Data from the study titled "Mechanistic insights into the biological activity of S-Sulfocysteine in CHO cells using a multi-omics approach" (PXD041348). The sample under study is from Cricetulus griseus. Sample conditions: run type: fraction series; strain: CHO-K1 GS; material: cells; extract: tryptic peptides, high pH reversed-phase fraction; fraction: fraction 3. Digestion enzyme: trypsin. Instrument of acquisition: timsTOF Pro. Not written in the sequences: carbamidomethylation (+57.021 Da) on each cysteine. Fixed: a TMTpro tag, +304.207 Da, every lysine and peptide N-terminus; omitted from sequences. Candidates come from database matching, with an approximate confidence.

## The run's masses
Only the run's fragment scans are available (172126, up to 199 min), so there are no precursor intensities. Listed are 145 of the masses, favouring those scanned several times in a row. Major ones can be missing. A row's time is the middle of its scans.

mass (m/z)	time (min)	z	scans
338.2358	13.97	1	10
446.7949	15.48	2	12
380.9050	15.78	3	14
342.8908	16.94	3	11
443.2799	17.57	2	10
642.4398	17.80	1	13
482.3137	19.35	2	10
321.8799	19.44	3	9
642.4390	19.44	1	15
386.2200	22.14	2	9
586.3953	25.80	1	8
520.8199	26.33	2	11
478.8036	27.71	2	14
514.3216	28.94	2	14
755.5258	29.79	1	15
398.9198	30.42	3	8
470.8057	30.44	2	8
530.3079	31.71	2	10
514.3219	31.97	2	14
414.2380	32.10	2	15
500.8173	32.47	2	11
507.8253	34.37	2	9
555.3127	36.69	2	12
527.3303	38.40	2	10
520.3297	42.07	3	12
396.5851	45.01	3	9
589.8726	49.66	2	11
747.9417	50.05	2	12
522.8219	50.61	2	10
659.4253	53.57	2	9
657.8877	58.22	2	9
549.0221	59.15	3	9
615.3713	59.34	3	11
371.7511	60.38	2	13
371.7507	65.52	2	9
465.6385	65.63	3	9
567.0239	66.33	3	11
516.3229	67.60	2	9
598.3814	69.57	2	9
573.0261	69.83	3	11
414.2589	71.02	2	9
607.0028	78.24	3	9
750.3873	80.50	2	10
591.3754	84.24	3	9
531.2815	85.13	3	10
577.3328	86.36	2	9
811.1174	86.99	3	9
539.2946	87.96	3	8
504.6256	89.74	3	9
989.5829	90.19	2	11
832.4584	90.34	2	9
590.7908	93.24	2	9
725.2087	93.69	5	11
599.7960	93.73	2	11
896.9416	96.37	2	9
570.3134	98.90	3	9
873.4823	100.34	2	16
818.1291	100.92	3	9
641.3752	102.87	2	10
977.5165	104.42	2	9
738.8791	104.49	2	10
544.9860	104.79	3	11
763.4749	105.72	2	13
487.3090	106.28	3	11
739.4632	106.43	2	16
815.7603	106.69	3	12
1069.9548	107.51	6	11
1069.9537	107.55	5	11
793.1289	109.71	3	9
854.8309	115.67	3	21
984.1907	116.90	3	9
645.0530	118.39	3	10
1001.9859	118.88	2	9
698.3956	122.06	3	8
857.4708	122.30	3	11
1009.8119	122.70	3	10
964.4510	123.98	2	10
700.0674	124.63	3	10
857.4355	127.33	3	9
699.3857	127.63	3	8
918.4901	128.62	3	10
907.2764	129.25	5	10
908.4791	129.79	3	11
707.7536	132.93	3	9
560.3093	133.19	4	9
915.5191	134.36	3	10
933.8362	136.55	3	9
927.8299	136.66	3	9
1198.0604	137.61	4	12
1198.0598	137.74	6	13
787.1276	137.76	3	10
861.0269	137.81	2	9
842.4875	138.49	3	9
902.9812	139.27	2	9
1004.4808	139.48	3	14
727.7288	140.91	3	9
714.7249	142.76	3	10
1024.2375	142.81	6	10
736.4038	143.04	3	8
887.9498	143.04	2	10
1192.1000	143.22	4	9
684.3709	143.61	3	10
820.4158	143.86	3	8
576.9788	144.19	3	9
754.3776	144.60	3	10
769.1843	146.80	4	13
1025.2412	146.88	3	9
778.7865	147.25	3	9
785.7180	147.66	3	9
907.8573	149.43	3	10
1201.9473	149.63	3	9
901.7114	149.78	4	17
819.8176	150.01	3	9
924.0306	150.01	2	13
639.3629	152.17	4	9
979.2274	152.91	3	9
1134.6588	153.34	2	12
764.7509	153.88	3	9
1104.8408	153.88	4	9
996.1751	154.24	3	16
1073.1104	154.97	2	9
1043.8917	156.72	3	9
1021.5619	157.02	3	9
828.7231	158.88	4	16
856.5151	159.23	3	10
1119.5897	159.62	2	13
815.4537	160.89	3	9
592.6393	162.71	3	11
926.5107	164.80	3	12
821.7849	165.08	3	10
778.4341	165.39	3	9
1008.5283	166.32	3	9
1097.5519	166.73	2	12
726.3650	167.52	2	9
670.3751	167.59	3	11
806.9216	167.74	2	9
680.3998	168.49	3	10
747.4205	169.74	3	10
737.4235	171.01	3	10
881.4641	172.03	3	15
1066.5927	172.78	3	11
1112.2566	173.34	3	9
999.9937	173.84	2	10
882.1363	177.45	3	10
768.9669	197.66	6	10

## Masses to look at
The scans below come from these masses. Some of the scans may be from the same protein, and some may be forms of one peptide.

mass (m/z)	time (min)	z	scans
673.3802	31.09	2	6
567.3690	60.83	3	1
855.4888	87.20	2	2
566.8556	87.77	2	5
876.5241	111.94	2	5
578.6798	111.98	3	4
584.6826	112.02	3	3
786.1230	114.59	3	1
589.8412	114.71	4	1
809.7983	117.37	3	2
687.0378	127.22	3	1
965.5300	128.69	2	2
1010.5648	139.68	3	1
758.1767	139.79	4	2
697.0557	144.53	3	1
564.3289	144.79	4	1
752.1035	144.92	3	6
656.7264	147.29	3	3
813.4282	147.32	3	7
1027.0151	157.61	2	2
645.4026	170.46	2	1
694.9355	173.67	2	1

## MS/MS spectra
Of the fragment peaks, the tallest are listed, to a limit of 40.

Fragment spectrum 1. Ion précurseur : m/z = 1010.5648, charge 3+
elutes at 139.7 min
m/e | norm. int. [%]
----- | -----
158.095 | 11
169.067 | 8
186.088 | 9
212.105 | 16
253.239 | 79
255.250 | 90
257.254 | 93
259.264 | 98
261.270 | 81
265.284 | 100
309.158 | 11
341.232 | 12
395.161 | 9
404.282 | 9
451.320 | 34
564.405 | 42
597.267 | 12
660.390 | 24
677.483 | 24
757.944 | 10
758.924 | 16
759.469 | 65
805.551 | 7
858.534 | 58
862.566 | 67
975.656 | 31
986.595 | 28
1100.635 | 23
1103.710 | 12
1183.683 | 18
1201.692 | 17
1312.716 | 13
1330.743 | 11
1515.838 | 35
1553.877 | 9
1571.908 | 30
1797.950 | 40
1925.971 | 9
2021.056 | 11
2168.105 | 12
Proposed sequence: VANAVVQNTEQGPNAEQLGQLLK (99%)
Fragment annotation: y5 (862.566) | b5 (759.469) | b6 (858.534) | y2 (564.405) | b15 (1797.950) | b12 (1515.838) | y1 (451.320) | y6 (975.656) | y12 (1571.908) | b7 (986.595) | b4 (660.390) | y3 (677.483) | b8 (1100.635) | b9-H2O (1183.683) | b9 (1201.692) | int(PN) (212.105) | b10-H2O (1312.716) | b18 (2168.105) | y7 (1103.710) | b10 (1330.743) | y11²⁺ (757.944) | b1 (404.282) | int(AN) (186.088) | y12-H2O (1553.877) | y4 (805.551)

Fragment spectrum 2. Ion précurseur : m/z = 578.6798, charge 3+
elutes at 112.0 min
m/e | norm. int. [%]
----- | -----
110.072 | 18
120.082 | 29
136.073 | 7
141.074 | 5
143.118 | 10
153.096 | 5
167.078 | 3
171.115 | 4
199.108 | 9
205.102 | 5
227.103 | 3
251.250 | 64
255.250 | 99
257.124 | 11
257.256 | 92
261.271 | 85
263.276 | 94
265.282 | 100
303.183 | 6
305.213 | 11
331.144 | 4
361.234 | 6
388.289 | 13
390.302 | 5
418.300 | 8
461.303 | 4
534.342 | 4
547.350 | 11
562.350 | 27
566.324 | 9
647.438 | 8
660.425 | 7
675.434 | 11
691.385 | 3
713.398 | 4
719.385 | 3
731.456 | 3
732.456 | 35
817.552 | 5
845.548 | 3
Proposed sequence: ISGLGLT(-18.01)PEEK (20%); else ISGLGLTPEE(-18.01)K (10%); else ISGLGLTPE(-18.01)EK (10%)
These differ only in where the modification sits.
Fragment annotation under the best match: b5 (732.456) | b3 (562.350) | b4 (675.434) | cleaved tag (305.213) | a4 (647.438) | b1 (418.300) | a1 (390.302) | b6 (845.548)

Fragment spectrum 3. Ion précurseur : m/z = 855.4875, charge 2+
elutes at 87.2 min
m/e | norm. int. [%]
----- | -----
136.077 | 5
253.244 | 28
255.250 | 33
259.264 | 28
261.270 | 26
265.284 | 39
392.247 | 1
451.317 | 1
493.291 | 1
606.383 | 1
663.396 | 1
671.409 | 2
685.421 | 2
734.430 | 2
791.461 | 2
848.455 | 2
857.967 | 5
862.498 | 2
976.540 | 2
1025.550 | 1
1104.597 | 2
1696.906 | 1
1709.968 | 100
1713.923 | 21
Proposed sequence: STIGAGAYAYK (90%)
Fragment annotation: precursor (1709.968) | imm(Y) (136.077) | y3 (685.421) | b5 (734.430) | y6 (976.540) | b7 (862.498) | y8 (1104.597) | b6 (791.461) | b1 (392.247) | b8 (1025.550) | b3 (606.383) | y1 (451.317) | b4 (663.396) | b2 (493.291)

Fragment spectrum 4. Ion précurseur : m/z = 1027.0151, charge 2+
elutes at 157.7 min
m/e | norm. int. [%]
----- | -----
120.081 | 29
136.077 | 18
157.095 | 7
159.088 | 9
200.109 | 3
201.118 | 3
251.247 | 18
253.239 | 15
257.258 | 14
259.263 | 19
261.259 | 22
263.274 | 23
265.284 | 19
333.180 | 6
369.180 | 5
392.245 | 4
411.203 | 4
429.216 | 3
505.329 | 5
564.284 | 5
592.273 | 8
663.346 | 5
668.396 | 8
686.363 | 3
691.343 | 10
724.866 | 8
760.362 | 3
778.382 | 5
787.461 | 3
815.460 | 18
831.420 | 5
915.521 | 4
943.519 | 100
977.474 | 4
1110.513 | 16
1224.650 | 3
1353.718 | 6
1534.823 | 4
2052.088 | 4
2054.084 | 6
Proposed sequence: SIYFQPPSFYVSAQD (90%)
Fragment annotation: b5 (943.519) | imm(F) (120.081) | imm(Y) (136.077) | b4 (815.460) | y10 (1110.513) | int(PPSFYV) (691.343) | b3 (668.396) | int(PPSFY) (592.273) | b9-H2O (1353.718) | b2 (505.329) | a5 (915.521) | b1 (392.245) | a4 (787.461) | b8 (1224.650)

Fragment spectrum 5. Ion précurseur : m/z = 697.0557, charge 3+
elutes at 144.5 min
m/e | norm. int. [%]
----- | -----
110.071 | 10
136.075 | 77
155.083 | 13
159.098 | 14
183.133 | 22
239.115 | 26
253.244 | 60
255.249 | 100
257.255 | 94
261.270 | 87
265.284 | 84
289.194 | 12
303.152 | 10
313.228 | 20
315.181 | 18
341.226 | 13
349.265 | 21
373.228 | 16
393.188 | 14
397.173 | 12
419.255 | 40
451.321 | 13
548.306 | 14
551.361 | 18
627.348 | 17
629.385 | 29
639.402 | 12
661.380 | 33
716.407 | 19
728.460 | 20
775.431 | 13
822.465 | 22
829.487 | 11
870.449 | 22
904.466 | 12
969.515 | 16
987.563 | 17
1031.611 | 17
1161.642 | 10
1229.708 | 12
Proposed sequence: ENLNEVVSALTAQQIR (90%)
Fragment annotation: b3 (661.380) | y6 (716.407) | y9 (987.563) | b2 (548.306) | b4 (775.431) | b5 (904.466) | y7 (829.487)

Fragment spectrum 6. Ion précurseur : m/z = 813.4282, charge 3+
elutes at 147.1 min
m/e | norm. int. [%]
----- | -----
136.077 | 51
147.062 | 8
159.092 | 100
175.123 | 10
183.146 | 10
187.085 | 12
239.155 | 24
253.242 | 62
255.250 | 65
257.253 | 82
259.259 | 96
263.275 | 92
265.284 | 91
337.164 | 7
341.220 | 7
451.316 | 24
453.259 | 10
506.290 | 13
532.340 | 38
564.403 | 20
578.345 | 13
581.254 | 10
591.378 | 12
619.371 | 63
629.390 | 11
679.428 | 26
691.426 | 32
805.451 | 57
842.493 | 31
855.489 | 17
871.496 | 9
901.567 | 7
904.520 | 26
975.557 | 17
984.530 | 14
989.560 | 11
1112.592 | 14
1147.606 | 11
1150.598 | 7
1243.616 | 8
Proposed sequence: SNIWVAGDAACFYDIK (99%)
Fragment annotation: imm(W) (159.092) | b3 (619.371) | b4 (805.451) | imm(Y) (136.077) | y4 (842.493) | y3 (679.428) | b5 (904.520) | y1 (451.316) | y2 (564.403) | b6 (975.557) | b2 (506.290) | a3 (591.378) | b8 (1147.606) | y5 (989.560)

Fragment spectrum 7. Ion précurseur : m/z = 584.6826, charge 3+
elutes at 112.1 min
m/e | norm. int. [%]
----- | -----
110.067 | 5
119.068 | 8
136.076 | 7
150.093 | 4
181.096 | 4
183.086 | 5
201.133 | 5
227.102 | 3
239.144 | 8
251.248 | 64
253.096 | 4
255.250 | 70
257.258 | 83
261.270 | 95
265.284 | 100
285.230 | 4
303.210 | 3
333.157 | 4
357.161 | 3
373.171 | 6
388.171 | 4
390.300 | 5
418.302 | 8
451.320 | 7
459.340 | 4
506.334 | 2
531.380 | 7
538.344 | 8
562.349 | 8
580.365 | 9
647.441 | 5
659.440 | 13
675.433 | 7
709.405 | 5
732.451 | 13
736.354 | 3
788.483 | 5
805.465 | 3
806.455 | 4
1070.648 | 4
Proposed sequence: ISGLGLTPEEK (90%)
Fragment annotation: b5 (732.451) | y2 (580.365) | b3 (562.349) | b1 (418.302) | y1 (451.320) | b4 (675.433) | a4 (647.441) | a1 (390.300) | y3 (709.405) | y4 (806.455)

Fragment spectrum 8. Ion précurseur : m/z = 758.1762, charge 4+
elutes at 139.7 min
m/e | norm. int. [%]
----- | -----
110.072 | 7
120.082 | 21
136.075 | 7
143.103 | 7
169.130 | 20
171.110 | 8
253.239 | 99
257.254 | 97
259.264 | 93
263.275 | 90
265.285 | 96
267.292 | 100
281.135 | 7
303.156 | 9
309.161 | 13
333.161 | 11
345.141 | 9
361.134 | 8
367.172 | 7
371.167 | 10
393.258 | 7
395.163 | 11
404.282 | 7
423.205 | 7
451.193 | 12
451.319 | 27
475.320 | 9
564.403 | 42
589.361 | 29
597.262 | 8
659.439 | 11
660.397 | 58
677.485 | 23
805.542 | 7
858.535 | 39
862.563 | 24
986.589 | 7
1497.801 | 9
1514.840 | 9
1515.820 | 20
The same neutral mass as scan 1, in a different charge state and at about the same time. The peaks in common include scan 1's b6, b7, b12, y1, y2, y3, y4 and y5.
Proposed sequence: VANAVVQNTEQGPNAEQLGQLLK (99%)
Fragment annotation: b4 (660.397) | y2 (564.403) | b6 (858.535) | b3 (589.361) | y1 (451.319) | y5 (862.563) | y3 (677.485) | b12 (1515.820) | b2 (475.320) | int(NTE) (345.141) | b12-H2O (1497.801) | b1 (404.282) | y4 (805.542) | b7 (986.589)

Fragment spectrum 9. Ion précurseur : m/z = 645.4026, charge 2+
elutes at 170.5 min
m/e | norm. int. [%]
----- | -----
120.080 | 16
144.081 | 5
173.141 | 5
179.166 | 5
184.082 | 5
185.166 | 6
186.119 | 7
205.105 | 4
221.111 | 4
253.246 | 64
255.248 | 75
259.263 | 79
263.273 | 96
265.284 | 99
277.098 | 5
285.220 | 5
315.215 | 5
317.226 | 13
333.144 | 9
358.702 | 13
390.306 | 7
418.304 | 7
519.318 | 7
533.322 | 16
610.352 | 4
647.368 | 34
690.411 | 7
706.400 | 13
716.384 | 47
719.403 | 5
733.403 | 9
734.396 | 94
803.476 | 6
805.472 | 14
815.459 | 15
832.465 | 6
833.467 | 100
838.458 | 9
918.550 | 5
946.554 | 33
Proposed sequence: IDNSVLVLI (98%)
Fragment annotation: b5 (833.467) | b4 (734.396) | b4-H2O (716.384) | b3 (647.368) | b6 (946.554) | b2 (533.322) | b5-H2O (815.459) | a5 (805.472) | a4 (706.400) | a1 (390.306) | b1 (418.304)

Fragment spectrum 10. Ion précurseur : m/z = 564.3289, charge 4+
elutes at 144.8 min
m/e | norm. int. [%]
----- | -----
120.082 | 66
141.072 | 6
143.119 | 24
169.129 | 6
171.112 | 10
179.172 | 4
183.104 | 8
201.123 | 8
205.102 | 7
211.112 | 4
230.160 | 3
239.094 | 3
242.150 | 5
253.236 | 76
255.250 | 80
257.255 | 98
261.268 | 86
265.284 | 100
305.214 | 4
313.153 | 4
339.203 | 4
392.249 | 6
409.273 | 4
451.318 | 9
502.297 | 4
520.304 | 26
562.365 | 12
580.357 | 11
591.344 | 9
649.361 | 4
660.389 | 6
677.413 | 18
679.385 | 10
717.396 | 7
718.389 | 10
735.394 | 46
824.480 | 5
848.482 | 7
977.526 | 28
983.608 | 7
Proposed sequence: SQASGIEVIQLFPEK (99%)
Fragment annotation: imm(F) (120.082) | b5 (735.394) | b7 (977.526) | b2 (520.304) | y3 (677.413) | y2 (580.357) | y1 (451.318) | b3 (591.344) | b5-H2O (717.396) | b6 (848.482) | y3-NH3 (660.389) | b1 (392.249) | y4 (824.480) | cleaved tag (305.214) | b2-H2O (502.297)

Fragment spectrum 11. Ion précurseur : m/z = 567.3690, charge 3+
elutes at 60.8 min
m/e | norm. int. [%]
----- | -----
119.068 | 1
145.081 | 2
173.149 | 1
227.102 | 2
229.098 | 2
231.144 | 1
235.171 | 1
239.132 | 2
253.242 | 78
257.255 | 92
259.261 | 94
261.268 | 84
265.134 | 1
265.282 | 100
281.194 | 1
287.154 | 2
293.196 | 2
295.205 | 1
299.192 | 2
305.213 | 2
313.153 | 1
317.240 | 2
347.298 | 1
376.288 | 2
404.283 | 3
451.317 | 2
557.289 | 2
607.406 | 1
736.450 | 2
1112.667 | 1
Proposed sequence: VKQEGVK (90%)
Fragment annotation: b1 (404.283) | cleaved tag (305.213) | y4 (736.450) | y1 (451.317) | a1 (376.288) | y3 (607.406)

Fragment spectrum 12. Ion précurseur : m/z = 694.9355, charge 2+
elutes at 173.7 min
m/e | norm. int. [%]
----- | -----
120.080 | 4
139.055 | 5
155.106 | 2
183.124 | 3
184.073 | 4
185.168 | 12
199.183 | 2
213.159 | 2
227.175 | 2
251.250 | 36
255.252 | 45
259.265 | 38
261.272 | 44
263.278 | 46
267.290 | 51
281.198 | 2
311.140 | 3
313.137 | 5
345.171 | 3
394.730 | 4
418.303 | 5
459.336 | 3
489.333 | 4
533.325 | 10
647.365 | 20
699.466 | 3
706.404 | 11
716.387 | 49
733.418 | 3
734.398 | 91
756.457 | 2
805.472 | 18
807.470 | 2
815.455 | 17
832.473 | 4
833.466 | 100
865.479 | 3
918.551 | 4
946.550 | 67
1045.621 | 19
Against scan 9, the neutral mass is about 99.07 Da heavier. The peaks in common include scan 9's b1, b2, b3, b4, b5 and b6.
Proposed sequence: IDNSVLVLIV (99%)
Fragment annotation: b5 (833.466) | b4 (734.398) | b6 (946.550) | b4-H2O (716.387) | b3 (647.365) | b7 (1045.621) | a5 (805.472) | b5-H2O (815.455) | a4 (706.404) | b2 (533.325) | b1 (418.303) | a6 (918.551) | int(LI) (227.175) | y2-H2O (213.159)

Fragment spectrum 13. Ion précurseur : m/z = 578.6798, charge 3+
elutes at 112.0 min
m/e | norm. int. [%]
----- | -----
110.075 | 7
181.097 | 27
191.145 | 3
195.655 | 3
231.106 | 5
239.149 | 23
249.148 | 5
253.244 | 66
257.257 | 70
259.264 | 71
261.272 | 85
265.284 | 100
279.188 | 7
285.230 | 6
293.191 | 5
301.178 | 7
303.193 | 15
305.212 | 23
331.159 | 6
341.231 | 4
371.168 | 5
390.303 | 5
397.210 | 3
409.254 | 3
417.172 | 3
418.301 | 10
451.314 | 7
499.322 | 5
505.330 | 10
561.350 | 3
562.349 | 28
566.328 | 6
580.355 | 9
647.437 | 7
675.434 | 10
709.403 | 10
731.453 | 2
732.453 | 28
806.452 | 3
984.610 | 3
Against scan 7, the neutral mass is about 18.01 Da lighter. Recurring here: scan 7's b1, b3, b4, b5, y1, y2, y3 and y4.
Proposed sequence: ISGLGLT(-18.01)PEEK (85%)
Fragment annotation: b3 (562.349) | b5 (732.453) | cleaved tag (305.212) | b1 (418.301) | b4 (675.434) | b2 (505.330) | y3 (709.403) | y2 (580.355) | y1 (451.314) | a4 (647.437) | a1 (390.303) | y4 (806.452)

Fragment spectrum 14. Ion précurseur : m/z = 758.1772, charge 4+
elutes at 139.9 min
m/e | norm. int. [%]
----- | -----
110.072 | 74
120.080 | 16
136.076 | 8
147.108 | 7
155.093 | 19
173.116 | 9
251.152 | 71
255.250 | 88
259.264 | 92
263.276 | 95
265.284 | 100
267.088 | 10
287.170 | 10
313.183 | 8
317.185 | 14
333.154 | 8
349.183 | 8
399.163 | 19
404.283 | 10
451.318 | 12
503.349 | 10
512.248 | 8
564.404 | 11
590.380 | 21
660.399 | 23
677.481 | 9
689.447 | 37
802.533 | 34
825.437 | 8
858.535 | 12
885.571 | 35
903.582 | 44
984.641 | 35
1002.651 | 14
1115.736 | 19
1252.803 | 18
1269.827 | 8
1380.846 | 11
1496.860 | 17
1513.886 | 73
The same precursor as scan 8 and at about the same time. Shared peaks include that scan's b1, b4, b6, y1, y2 and y3.
Proposed sequence: VANAVVQNTEQGPNAEQLGQLLK (90%)
Fragment annotation: b4 (660.399) | y11-H2O (1496.860) | b6 (858.535) | y1 (451.318) | y2 (564.404) | b1 (404.283) | y3 (677.481)

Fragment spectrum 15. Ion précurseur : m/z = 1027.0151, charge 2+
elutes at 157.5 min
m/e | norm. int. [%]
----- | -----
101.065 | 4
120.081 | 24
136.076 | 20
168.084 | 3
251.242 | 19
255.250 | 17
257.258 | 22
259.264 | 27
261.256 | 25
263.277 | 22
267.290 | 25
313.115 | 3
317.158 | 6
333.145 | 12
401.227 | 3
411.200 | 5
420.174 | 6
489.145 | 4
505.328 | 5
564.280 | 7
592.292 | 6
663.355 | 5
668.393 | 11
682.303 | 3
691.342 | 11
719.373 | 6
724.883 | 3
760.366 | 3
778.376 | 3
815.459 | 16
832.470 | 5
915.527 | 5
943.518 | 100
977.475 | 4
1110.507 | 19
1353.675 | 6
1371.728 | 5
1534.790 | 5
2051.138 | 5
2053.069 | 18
The same precursor as scan 4 and at about the same time. Shared peaks include that scan's b2, b3, b4, b5 and y10.
Proposed sequence: SIYFQPPSFYVSAQD (99%)
Fragment annotation: b5 (943.518) | imm(F) (120.081) | imm(Y) (136.076) | y10 (1110.507) | b4 (815.459) | y3 (333.145) | b3 (668.393) | int(PPSFYV) (691.342) | y4 (420.174) | a5 (915.527) | b10 (1534.790) | b2 (505.328) | b9 (1371.728) | y6 (682.303)

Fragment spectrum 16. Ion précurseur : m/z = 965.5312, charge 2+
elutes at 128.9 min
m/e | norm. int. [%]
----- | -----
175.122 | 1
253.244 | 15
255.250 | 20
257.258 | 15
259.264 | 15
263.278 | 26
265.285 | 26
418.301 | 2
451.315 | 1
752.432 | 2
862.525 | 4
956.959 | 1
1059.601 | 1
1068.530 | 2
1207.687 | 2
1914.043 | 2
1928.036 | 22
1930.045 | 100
Proposed sequence: LWFSDDPNVTK (75%)
Fragment annotation: precursor (1930.045) | y5 (862.525) | b6 (1068.530) | b1 (418.301) | y1 (451.315)

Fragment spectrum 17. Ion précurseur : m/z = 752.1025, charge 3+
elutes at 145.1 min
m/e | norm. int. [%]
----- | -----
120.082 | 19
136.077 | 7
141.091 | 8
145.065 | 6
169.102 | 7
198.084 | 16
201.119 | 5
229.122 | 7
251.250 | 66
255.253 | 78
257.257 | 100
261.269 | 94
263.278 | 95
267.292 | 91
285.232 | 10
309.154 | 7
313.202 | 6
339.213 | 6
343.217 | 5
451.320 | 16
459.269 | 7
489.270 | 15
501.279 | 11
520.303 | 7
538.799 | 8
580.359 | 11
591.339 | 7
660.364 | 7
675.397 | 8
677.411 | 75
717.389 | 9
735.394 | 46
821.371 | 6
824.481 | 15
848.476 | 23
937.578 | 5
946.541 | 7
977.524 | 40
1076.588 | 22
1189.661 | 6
Same neutral mass as scan 10, in a different charge state and at about the same time. The peaks in common include that scan's b3, b5, b6, b7, y1, y2, y3 and y4.
Proposed sequence: SQASGIEVIQLFPEK (99%)
Fragment annotation: y3 (677.411) | b5 (735.394) | b7 (977.524) | b6 (848.476) | b8 (1076.588) | imm(F) (120.082) | y1 (451.320) | y4 (824.481) | y2 (580.359) | b5-H2O (717.389) | b3 (591.339) | b4-H2O (660.364) | b2 (520.303) | b9 (1189.661) | y3²⁺ (339.213) | y5 (937.578)

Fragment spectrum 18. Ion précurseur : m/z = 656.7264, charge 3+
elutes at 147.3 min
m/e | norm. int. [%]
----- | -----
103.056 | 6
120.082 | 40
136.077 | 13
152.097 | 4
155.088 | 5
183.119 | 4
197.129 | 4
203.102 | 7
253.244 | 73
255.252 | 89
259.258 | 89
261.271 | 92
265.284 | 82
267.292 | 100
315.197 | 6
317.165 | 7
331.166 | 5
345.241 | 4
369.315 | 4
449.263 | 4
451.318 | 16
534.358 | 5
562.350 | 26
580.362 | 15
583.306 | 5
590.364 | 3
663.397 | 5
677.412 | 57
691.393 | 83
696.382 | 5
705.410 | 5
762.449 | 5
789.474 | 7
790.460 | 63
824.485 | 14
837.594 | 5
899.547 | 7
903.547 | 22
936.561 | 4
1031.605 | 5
Against scan 17, the neutral mass is about 286.13 Da lighter. The peaks in common include scan 17's y1, y2, y3 and y4. Shifted by that mass: that scan's b5 to 449.263 (b2 here), b6 to 562.350 (b3 here), b7 to 691.393 (b4 here), b8 to 790.460 (b5 here), b9 to 903.547 (b6 here).
Proposed sequence: SGIEVIQLFPEK (99%)
Fragment annotation: b4 (691.393) | b5 (790.460) | y3 (677.412) | imm(F) (120.082) | b3 (562.350) | b6 (903.547) | y1 (451.318) | y2 (580.362) | y4 (824.485) | b7 (1031.605) | a4 (663.397) | a3 (534.358) | b2 (449.263)

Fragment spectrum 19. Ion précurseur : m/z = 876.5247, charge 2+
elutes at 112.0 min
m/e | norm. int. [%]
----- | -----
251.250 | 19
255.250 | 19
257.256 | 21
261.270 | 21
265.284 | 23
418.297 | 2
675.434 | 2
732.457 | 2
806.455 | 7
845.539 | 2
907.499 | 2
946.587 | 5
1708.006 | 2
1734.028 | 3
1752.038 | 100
The same neutral mass as scan 7, in a different charge state and at about the same time. Recurring here: that scan's b1, b4, b5 and y4.
Proposed sequence: ISGLGLTPEEK (90%)
Fragment annotation: precursor (1752.038) | y4 (806.455) | b7 (946.587) | y5 (907.499) | b4 (675.434) | b6 (845.539) | b5 (732.457) | b1 (418.297)

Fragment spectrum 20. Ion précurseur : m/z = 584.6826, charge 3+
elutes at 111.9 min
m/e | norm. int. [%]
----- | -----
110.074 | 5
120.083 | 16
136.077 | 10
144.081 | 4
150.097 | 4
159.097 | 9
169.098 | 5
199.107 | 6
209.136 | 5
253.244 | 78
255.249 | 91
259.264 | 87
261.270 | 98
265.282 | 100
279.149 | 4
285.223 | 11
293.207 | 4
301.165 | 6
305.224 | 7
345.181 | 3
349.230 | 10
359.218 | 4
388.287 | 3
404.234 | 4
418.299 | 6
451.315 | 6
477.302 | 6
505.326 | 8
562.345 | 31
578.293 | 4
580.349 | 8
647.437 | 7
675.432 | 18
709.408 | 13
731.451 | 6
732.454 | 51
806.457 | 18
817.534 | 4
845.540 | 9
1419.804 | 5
The same precursor as scan 7 and at about the same time. Shared peaks include scan 7's b1, b3, b4, b5, y1, y3 and y4.
Proposed sequence: ISGLGLTPEEK (99%)
Fragment annotation: b5 (732.454) | b3 (562.345) | y4 (806.457) | b4 (675.432) | y3 (709.408) | b6 (845.540) | b2 (505.326) | a4 (647.437) | y1 (451.315) | b1 (418.299)

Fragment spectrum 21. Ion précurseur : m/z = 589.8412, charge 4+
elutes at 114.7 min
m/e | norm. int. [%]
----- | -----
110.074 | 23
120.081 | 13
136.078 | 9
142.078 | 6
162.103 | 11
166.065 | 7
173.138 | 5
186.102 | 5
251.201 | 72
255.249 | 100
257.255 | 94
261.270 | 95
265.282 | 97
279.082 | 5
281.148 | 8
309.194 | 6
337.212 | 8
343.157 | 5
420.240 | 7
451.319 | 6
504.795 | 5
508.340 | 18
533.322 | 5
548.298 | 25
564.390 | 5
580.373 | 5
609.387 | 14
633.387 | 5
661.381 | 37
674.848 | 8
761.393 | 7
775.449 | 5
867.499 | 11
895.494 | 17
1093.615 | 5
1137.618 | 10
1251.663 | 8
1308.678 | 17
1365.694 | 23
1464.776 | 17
Proposed sequence: QDLPHIENGGVAVLTGK (98%)
Fragment annotation: b3 (661.381) | b2 (548.298) | b10 (1365.694) | y2 (508.340) | b5 (895.494) | b9 (1308.678) | b11 (1464.776) | y3 (609.387) | a5 (867.499) | b7 (1137.618) | b8 (1251.663) | b10-NH3²⁺ (674.848) | y1 (451.319) | a3 (633.387) | b6²⁺ (504.795)

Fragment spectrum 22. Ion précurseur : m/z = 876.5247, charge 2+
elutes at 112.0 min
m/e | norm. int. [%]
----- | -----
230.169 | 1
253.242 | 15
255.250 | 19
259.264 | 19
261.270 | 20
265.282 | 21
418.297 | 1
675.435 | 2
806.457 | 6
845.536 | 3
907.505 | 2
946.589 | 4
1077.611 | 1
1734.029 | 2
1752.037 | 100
The same precursor as scan 19 and at about the same time. Recurring here: that scan's b1, b4, b6, b7, y4 and y5.
Proposed sequence: ISGLGLTPEEK (90%)
Fragment annotation: precursor (1752.037) | y4 (806.457) | b7 (946.589) | b6 (845.536) | b4 (675.435) | y5 (907.505) | b1 (418.297) | y7 (1077.611)

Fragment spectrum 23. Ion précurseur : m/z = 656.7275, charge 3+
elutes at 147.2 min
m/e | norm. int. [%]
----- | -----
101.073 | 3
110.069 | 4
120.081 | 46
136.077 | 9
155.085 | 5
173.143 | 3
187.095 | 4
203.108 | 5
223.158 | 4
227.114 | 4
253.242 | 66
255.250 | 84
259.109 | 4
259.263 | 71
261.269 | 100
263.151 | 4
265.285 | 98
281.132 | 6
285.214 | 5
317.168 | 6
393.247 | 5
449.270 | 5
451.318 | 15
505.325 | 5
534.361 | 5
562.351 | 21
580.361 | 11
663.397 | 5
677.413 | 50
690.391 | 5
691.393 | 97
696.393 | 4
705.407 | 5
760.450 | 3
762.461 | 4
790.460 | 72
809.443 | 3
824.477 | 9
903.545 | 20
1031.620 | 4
Same precursor as scan 18 and at about the same time. Recurring here: scan 18's b3, b4, b5, b6, y1, y2, y3 and y4.
Proposed sequence: SGIEVIQLFPEK (99%)
Fragment annotation: b4 (691.393) | b5 (790.460) | y3 (677.413) | imm(F) (120.081) | b3 (562.351) | b6 (903.545) | y1 (451.318) | y2 (580.361) | y4 (824.477) | b2 (449.270) | a3 (534.361) | a4 (663.397) | a5 (762.461) | y10²⁺ (760.450)

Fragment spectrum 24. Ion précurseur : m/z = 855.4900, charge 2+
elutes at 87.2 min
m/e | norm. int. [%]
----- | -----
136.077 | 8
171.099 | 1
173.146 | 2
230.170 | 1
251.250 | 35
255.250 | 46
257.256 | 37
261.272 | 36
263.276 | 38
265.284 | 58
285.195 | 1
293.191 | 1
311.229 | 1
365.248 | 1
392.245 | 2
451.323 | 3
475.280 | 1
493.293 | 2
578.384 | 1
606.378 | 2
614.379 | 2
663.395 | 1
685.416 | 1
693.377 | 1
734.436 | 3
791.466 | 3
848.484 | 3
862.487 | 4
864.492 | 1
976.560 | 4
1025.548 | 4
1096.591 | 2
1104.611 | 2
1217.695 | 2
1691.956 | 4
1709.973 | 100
The same precursor as scan 3 and at about the same time. Recurring here: scan 3's b5, b6, b7, b8, y1, y3, y6 and y8.
Proposed sequence: STIGAGAYAYK (90%)
Fragment annotation: precursor (1709.973) | imm(Y) (136.077) | b7 (862.487) | y6 (976.560) | b8 (1025.548) | y4 (848.484) | b5 (734.436) | y1 (451.323) | b6 (791.466) | b1 (392.245) | b9 (1096.591) | b3 (606.378) | y9 (1217.695) | y2 (614.379) | b2 (493.293) | y8 (1104.611) | y3 (685.416) | b4 (663.395) | a3 (578.384) | b2-H2O (475.280)

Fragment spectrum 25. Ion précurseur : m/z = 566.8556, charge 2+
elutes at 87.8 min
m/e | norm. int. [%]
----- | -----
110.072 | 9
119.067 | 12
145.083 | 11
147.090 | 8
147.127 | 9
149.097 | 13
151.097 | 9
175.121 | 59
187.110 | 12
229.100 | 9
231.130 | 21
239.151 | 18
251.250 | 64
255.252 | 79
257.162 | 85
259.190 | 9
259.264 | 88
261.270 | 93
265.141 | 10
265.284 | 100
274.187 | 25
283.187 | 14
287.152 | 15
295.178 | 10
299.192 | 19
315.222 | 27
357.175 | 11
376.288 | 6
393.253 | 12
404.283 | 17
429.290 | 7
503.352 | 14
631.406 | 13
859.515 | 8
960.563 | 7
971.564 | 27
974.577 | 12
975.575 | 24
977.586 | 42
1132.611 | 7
Proposed sequence: VVQLDVR (99%)
Fragment annotation: y2-NH3 (257.162) | y1 (175.121) | y2 (274.187) | b1 (404.283) | b2 (503.352) | b3 (631.406) | int(QLD) (357.175) | b5 (859.515) | a1 (376.288)

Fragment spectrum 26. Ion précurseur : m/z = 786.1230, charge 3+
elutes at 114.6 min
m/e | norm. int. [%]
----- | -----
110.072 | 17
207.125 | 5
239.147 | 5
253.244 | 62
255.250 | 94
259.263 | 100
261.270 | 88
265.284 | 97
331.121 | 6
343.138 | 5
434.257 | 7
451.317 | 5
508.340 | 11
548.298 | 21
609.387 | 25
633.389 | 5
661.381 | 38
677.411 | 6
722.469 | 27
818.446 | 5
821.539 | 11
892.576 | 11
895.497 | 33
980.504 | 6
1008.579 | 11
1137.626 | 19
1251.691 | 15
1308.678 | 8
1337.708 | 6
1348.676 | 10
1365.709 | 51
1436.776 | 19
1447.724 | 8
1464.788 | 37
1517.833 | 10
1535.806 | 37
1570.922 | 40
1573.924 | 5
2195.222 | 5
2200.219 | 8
Same neutral mass as scan 21, at another charge and at about the same time. The peaks in common include that scan's b5, b7, b9, b10, b11, y1, y2 and y3.
Proposed sequence: QDLPHIENGGVAVLTGK (99%)
Fragment annotation: b10 (1365.709) | b3 (661.381) | b12 (1535.806) | b11 (1464.788) | b5 (895.497) | y4 (722.469) | y3 (609.387) | b2 (548.298) | b7 (1137.626) | a11 (1436.776) | imm(H) (110.072) | y2 (508.340) | y6 (892.576) | b6 (1008.579) | y5 (821.539) | b10-NH3 (1348.676) | b11-NH3 (1447.724) | b9 (1308.678) | a10 (1337.708) | a3 (633.389) | y1 (451.317)

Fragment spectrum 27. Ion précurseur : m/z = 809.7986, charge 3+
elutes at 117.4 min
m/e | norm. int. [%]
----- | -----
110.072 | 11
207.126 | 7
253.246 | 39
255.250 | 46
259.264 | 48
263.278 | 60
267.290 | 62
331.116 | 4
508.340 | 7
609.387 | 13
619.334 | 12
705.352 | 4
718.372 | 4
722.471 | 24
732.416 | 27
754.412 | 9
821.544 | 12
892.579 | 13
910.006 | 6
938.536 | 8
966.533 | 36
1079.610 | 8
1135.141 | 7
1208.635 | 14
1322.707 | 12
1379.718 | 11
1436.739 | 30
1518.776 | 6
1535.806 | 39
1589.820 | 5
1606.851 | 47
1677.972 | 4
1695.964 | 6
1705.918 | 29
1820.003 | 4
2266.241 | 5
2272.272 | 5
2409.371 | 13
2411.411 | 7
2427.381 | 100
Relative to scan 26, this peptide measures about 71.03 Da heavier. The peaks in common include scan 26's y2, y3, y4, y5 and y6. Shifted by that mass: that scan's b2 to 619.334 (b3 here), b3 to 732.416 (b4 here), b5 to 966.533 (b6 here), b6 to 1079.610 (b7 here), b9 to 1379.718 (b10 here).
Proposed sequence: AQDLPHIENGGVAVLTGK (99%)
Fragment annotation: precursor (2427.381) | b13 (1606.851) | b12 (1535.806) | b6 (966.533) | b11 (1436.739) | b14 (1705.918) | b4 (732.416) | y4 (722.471) | y6 (892.579) | y3 (609.387) | y5 (821.544) | b9 (1322.707) | b3 (619.334) | b10 (1379.718) | imm(H) (110.072) | b7 (1079.610) | a6 (938.536) | y2 (508.340) | b12-NH3 (1518.776) | y14 (1695.964) | b15²⁺ (910.006) | b13-NH3 (1589.820) | y14-H2O (1677.972)

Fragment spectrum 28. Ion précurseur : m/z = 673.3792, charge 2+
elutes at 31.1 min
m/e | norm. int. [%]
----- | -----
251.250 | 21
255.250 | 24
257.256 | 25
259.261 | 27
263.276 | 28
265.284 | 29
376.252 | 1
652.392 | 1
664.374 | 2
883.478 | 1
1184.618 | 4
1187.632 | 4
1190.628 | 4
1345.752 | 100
Proposed sequence: ASSGSSGGK (90%)
Fragment annotation: precursor (1345.752) | precursor-H2O²⁺ (664.374) | y4 (652.392) | b1 (376.252) | y7 (883.478)

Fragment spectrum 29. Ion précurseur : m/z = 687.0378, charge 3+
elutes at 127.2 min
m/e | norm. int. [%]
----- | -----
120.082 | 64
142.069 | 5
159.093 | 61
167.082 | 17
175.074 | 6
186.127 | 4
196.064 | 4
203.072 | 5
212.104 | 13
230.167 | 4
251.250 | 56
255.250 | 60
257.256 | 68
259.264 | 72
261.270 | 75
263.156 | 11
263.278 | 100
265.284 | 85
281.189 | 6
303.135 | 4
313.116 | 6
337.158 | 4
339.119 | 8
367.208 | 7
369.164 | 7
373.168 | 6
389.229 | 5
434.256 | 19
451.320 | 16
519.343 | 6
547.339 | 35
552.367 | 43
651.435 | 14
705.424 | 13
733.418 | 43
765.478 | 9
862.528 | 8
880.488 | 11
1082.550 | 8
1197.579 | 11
Proposed sequence: ELWFSDDPNVTK (99%)
Fragment annotation: imm(F) (120.082) | imm(W) (159.093) | y2 (552.367) | b3 (733.418) | b2 (547.339) | b1 (434.256) | y1 (451.320) | y3 (651.435) | a3 (705.424) | b7 (1197.579) | b4 (880.488) | y4 (765.478) | b6 (1082.550) | y5 (862.528) | a2 (519.343)

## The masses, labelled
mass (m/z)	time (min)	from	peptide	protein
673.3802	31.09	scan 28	ASSGSSGGK	Apoptosis-inducing factor 1, mitochondrial (A0A061HZ30)
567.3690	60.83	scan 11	VKQEGVK	Apoptosis-inducing factor 1, mitochondrial (A0A061HZ30)
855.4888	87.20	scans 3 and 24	STIGAGAYAYK	Apoptosis-inducing factor 1, mitochondrial (A0A061HZ30)
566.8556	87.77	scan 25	VVQLDVR	Apoptosis-inducing factor 1, mitochondrial (A0A061HZ30)
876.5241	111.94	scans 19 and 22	ISGLGLTPEEK	Apoptosis-inducing factor 1, mitochondrial (A0A061HZ30)
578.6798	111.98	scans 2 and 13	ISGLGLT(-18.01)PEEK	Apoptosis-inducing factor 1, mitochondrial (A0A061HZ30)
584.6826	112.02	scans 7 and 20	ISGLGLTPEEK	Apoptosis-inducing factor 1, mitochondrial (A0A061HZ30)
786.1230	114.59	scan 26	QDLPHIENGGVAVLTGK	Apoptosis-inducing factor 1, mitochondrial (A0A061HZ30)
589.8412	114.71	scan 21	QDLPHIENGGVAVLTGK	Apoptosis-inducing factor 1, mitochondrial (A0A061HZ30)
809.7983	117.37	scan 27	AQDLPHIENGGVAVLTGK	Apoptosis-inducing factor 1, mitochondrial (A0A061HZ30)
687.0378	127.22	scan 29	ELWFSDDPNVTK	Apoptosis-inducing factor 1, mitochondrial (A0A061HZ30)
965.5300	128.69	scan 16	LWFSDDPNVTK (uncertain)	Apoptosis-inducing factor 1, mitochondrial (A0A061HZ30), if the peptide is right
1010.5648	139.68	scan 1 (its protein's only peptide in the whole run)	VANAVVQNTEQGPNAEQLGQLLK	Ppp6r1 (rests on one peptide)
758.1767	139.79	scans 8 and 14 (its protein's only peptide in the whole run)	VANAVVQNTEQGPNAEQLGQLLK	Ppp6r1 (rests on one peptide)
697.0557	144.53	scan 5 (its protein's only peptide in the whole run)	ENLNEVVSALTAQQIR	Lysmd3 (rests on one peptide)
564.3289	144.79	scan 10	SQASGIEVIQLFPEK	Apoptosis-inducing factor 1, mitochondrial (A0A061HZ30)
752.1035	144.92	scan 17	SQASGIEVIQLFPEK	Apoptosis-inducing factor 1, mitochondrial (A0A061HZ30)
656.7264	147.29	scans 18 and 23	SGIEVIQLFPEK	Apoptosis-inducing factor 1, mitochondrial (A0A061HZ30)
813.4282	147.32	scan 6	SNIWVAGDAACFYDIK	Apoptosis-inducing factor 1, mitochondrial (A0A061HZ30)
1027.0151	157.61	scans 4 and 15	SIYFQPPSFYVSAQD	Apoptosis-inducing factor 1, mitochondrial (A0A061HZ30)
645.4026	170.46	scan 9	IDNSVLVLI	Apoptosis-inducing factor 1, mitochondrial (A0A061HZ30)
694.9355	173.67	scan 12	IDNSVLVLIV	Apoptosis-inducing factor 1, mitochondrial (A0A061HZ30)

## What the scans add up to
- Scans 3, 4, 6, 7, 9, 10, 11, 12, 13, 15, 17, 18, 19, 20, 21, 22, 23, 24, 25, 26, 27, 28 and 29: 14 peptides of Apoptosis-inducing factor 1, mitochondrial (H671_xg19977, A0A061HZ30). These scans cover residues 75-93, 96-106, 119-129, 198-209, 222-251, 253-259, 343-357, 376-382 and 451-466 of its 633 residues. Scans 2 and 16 may belong here too.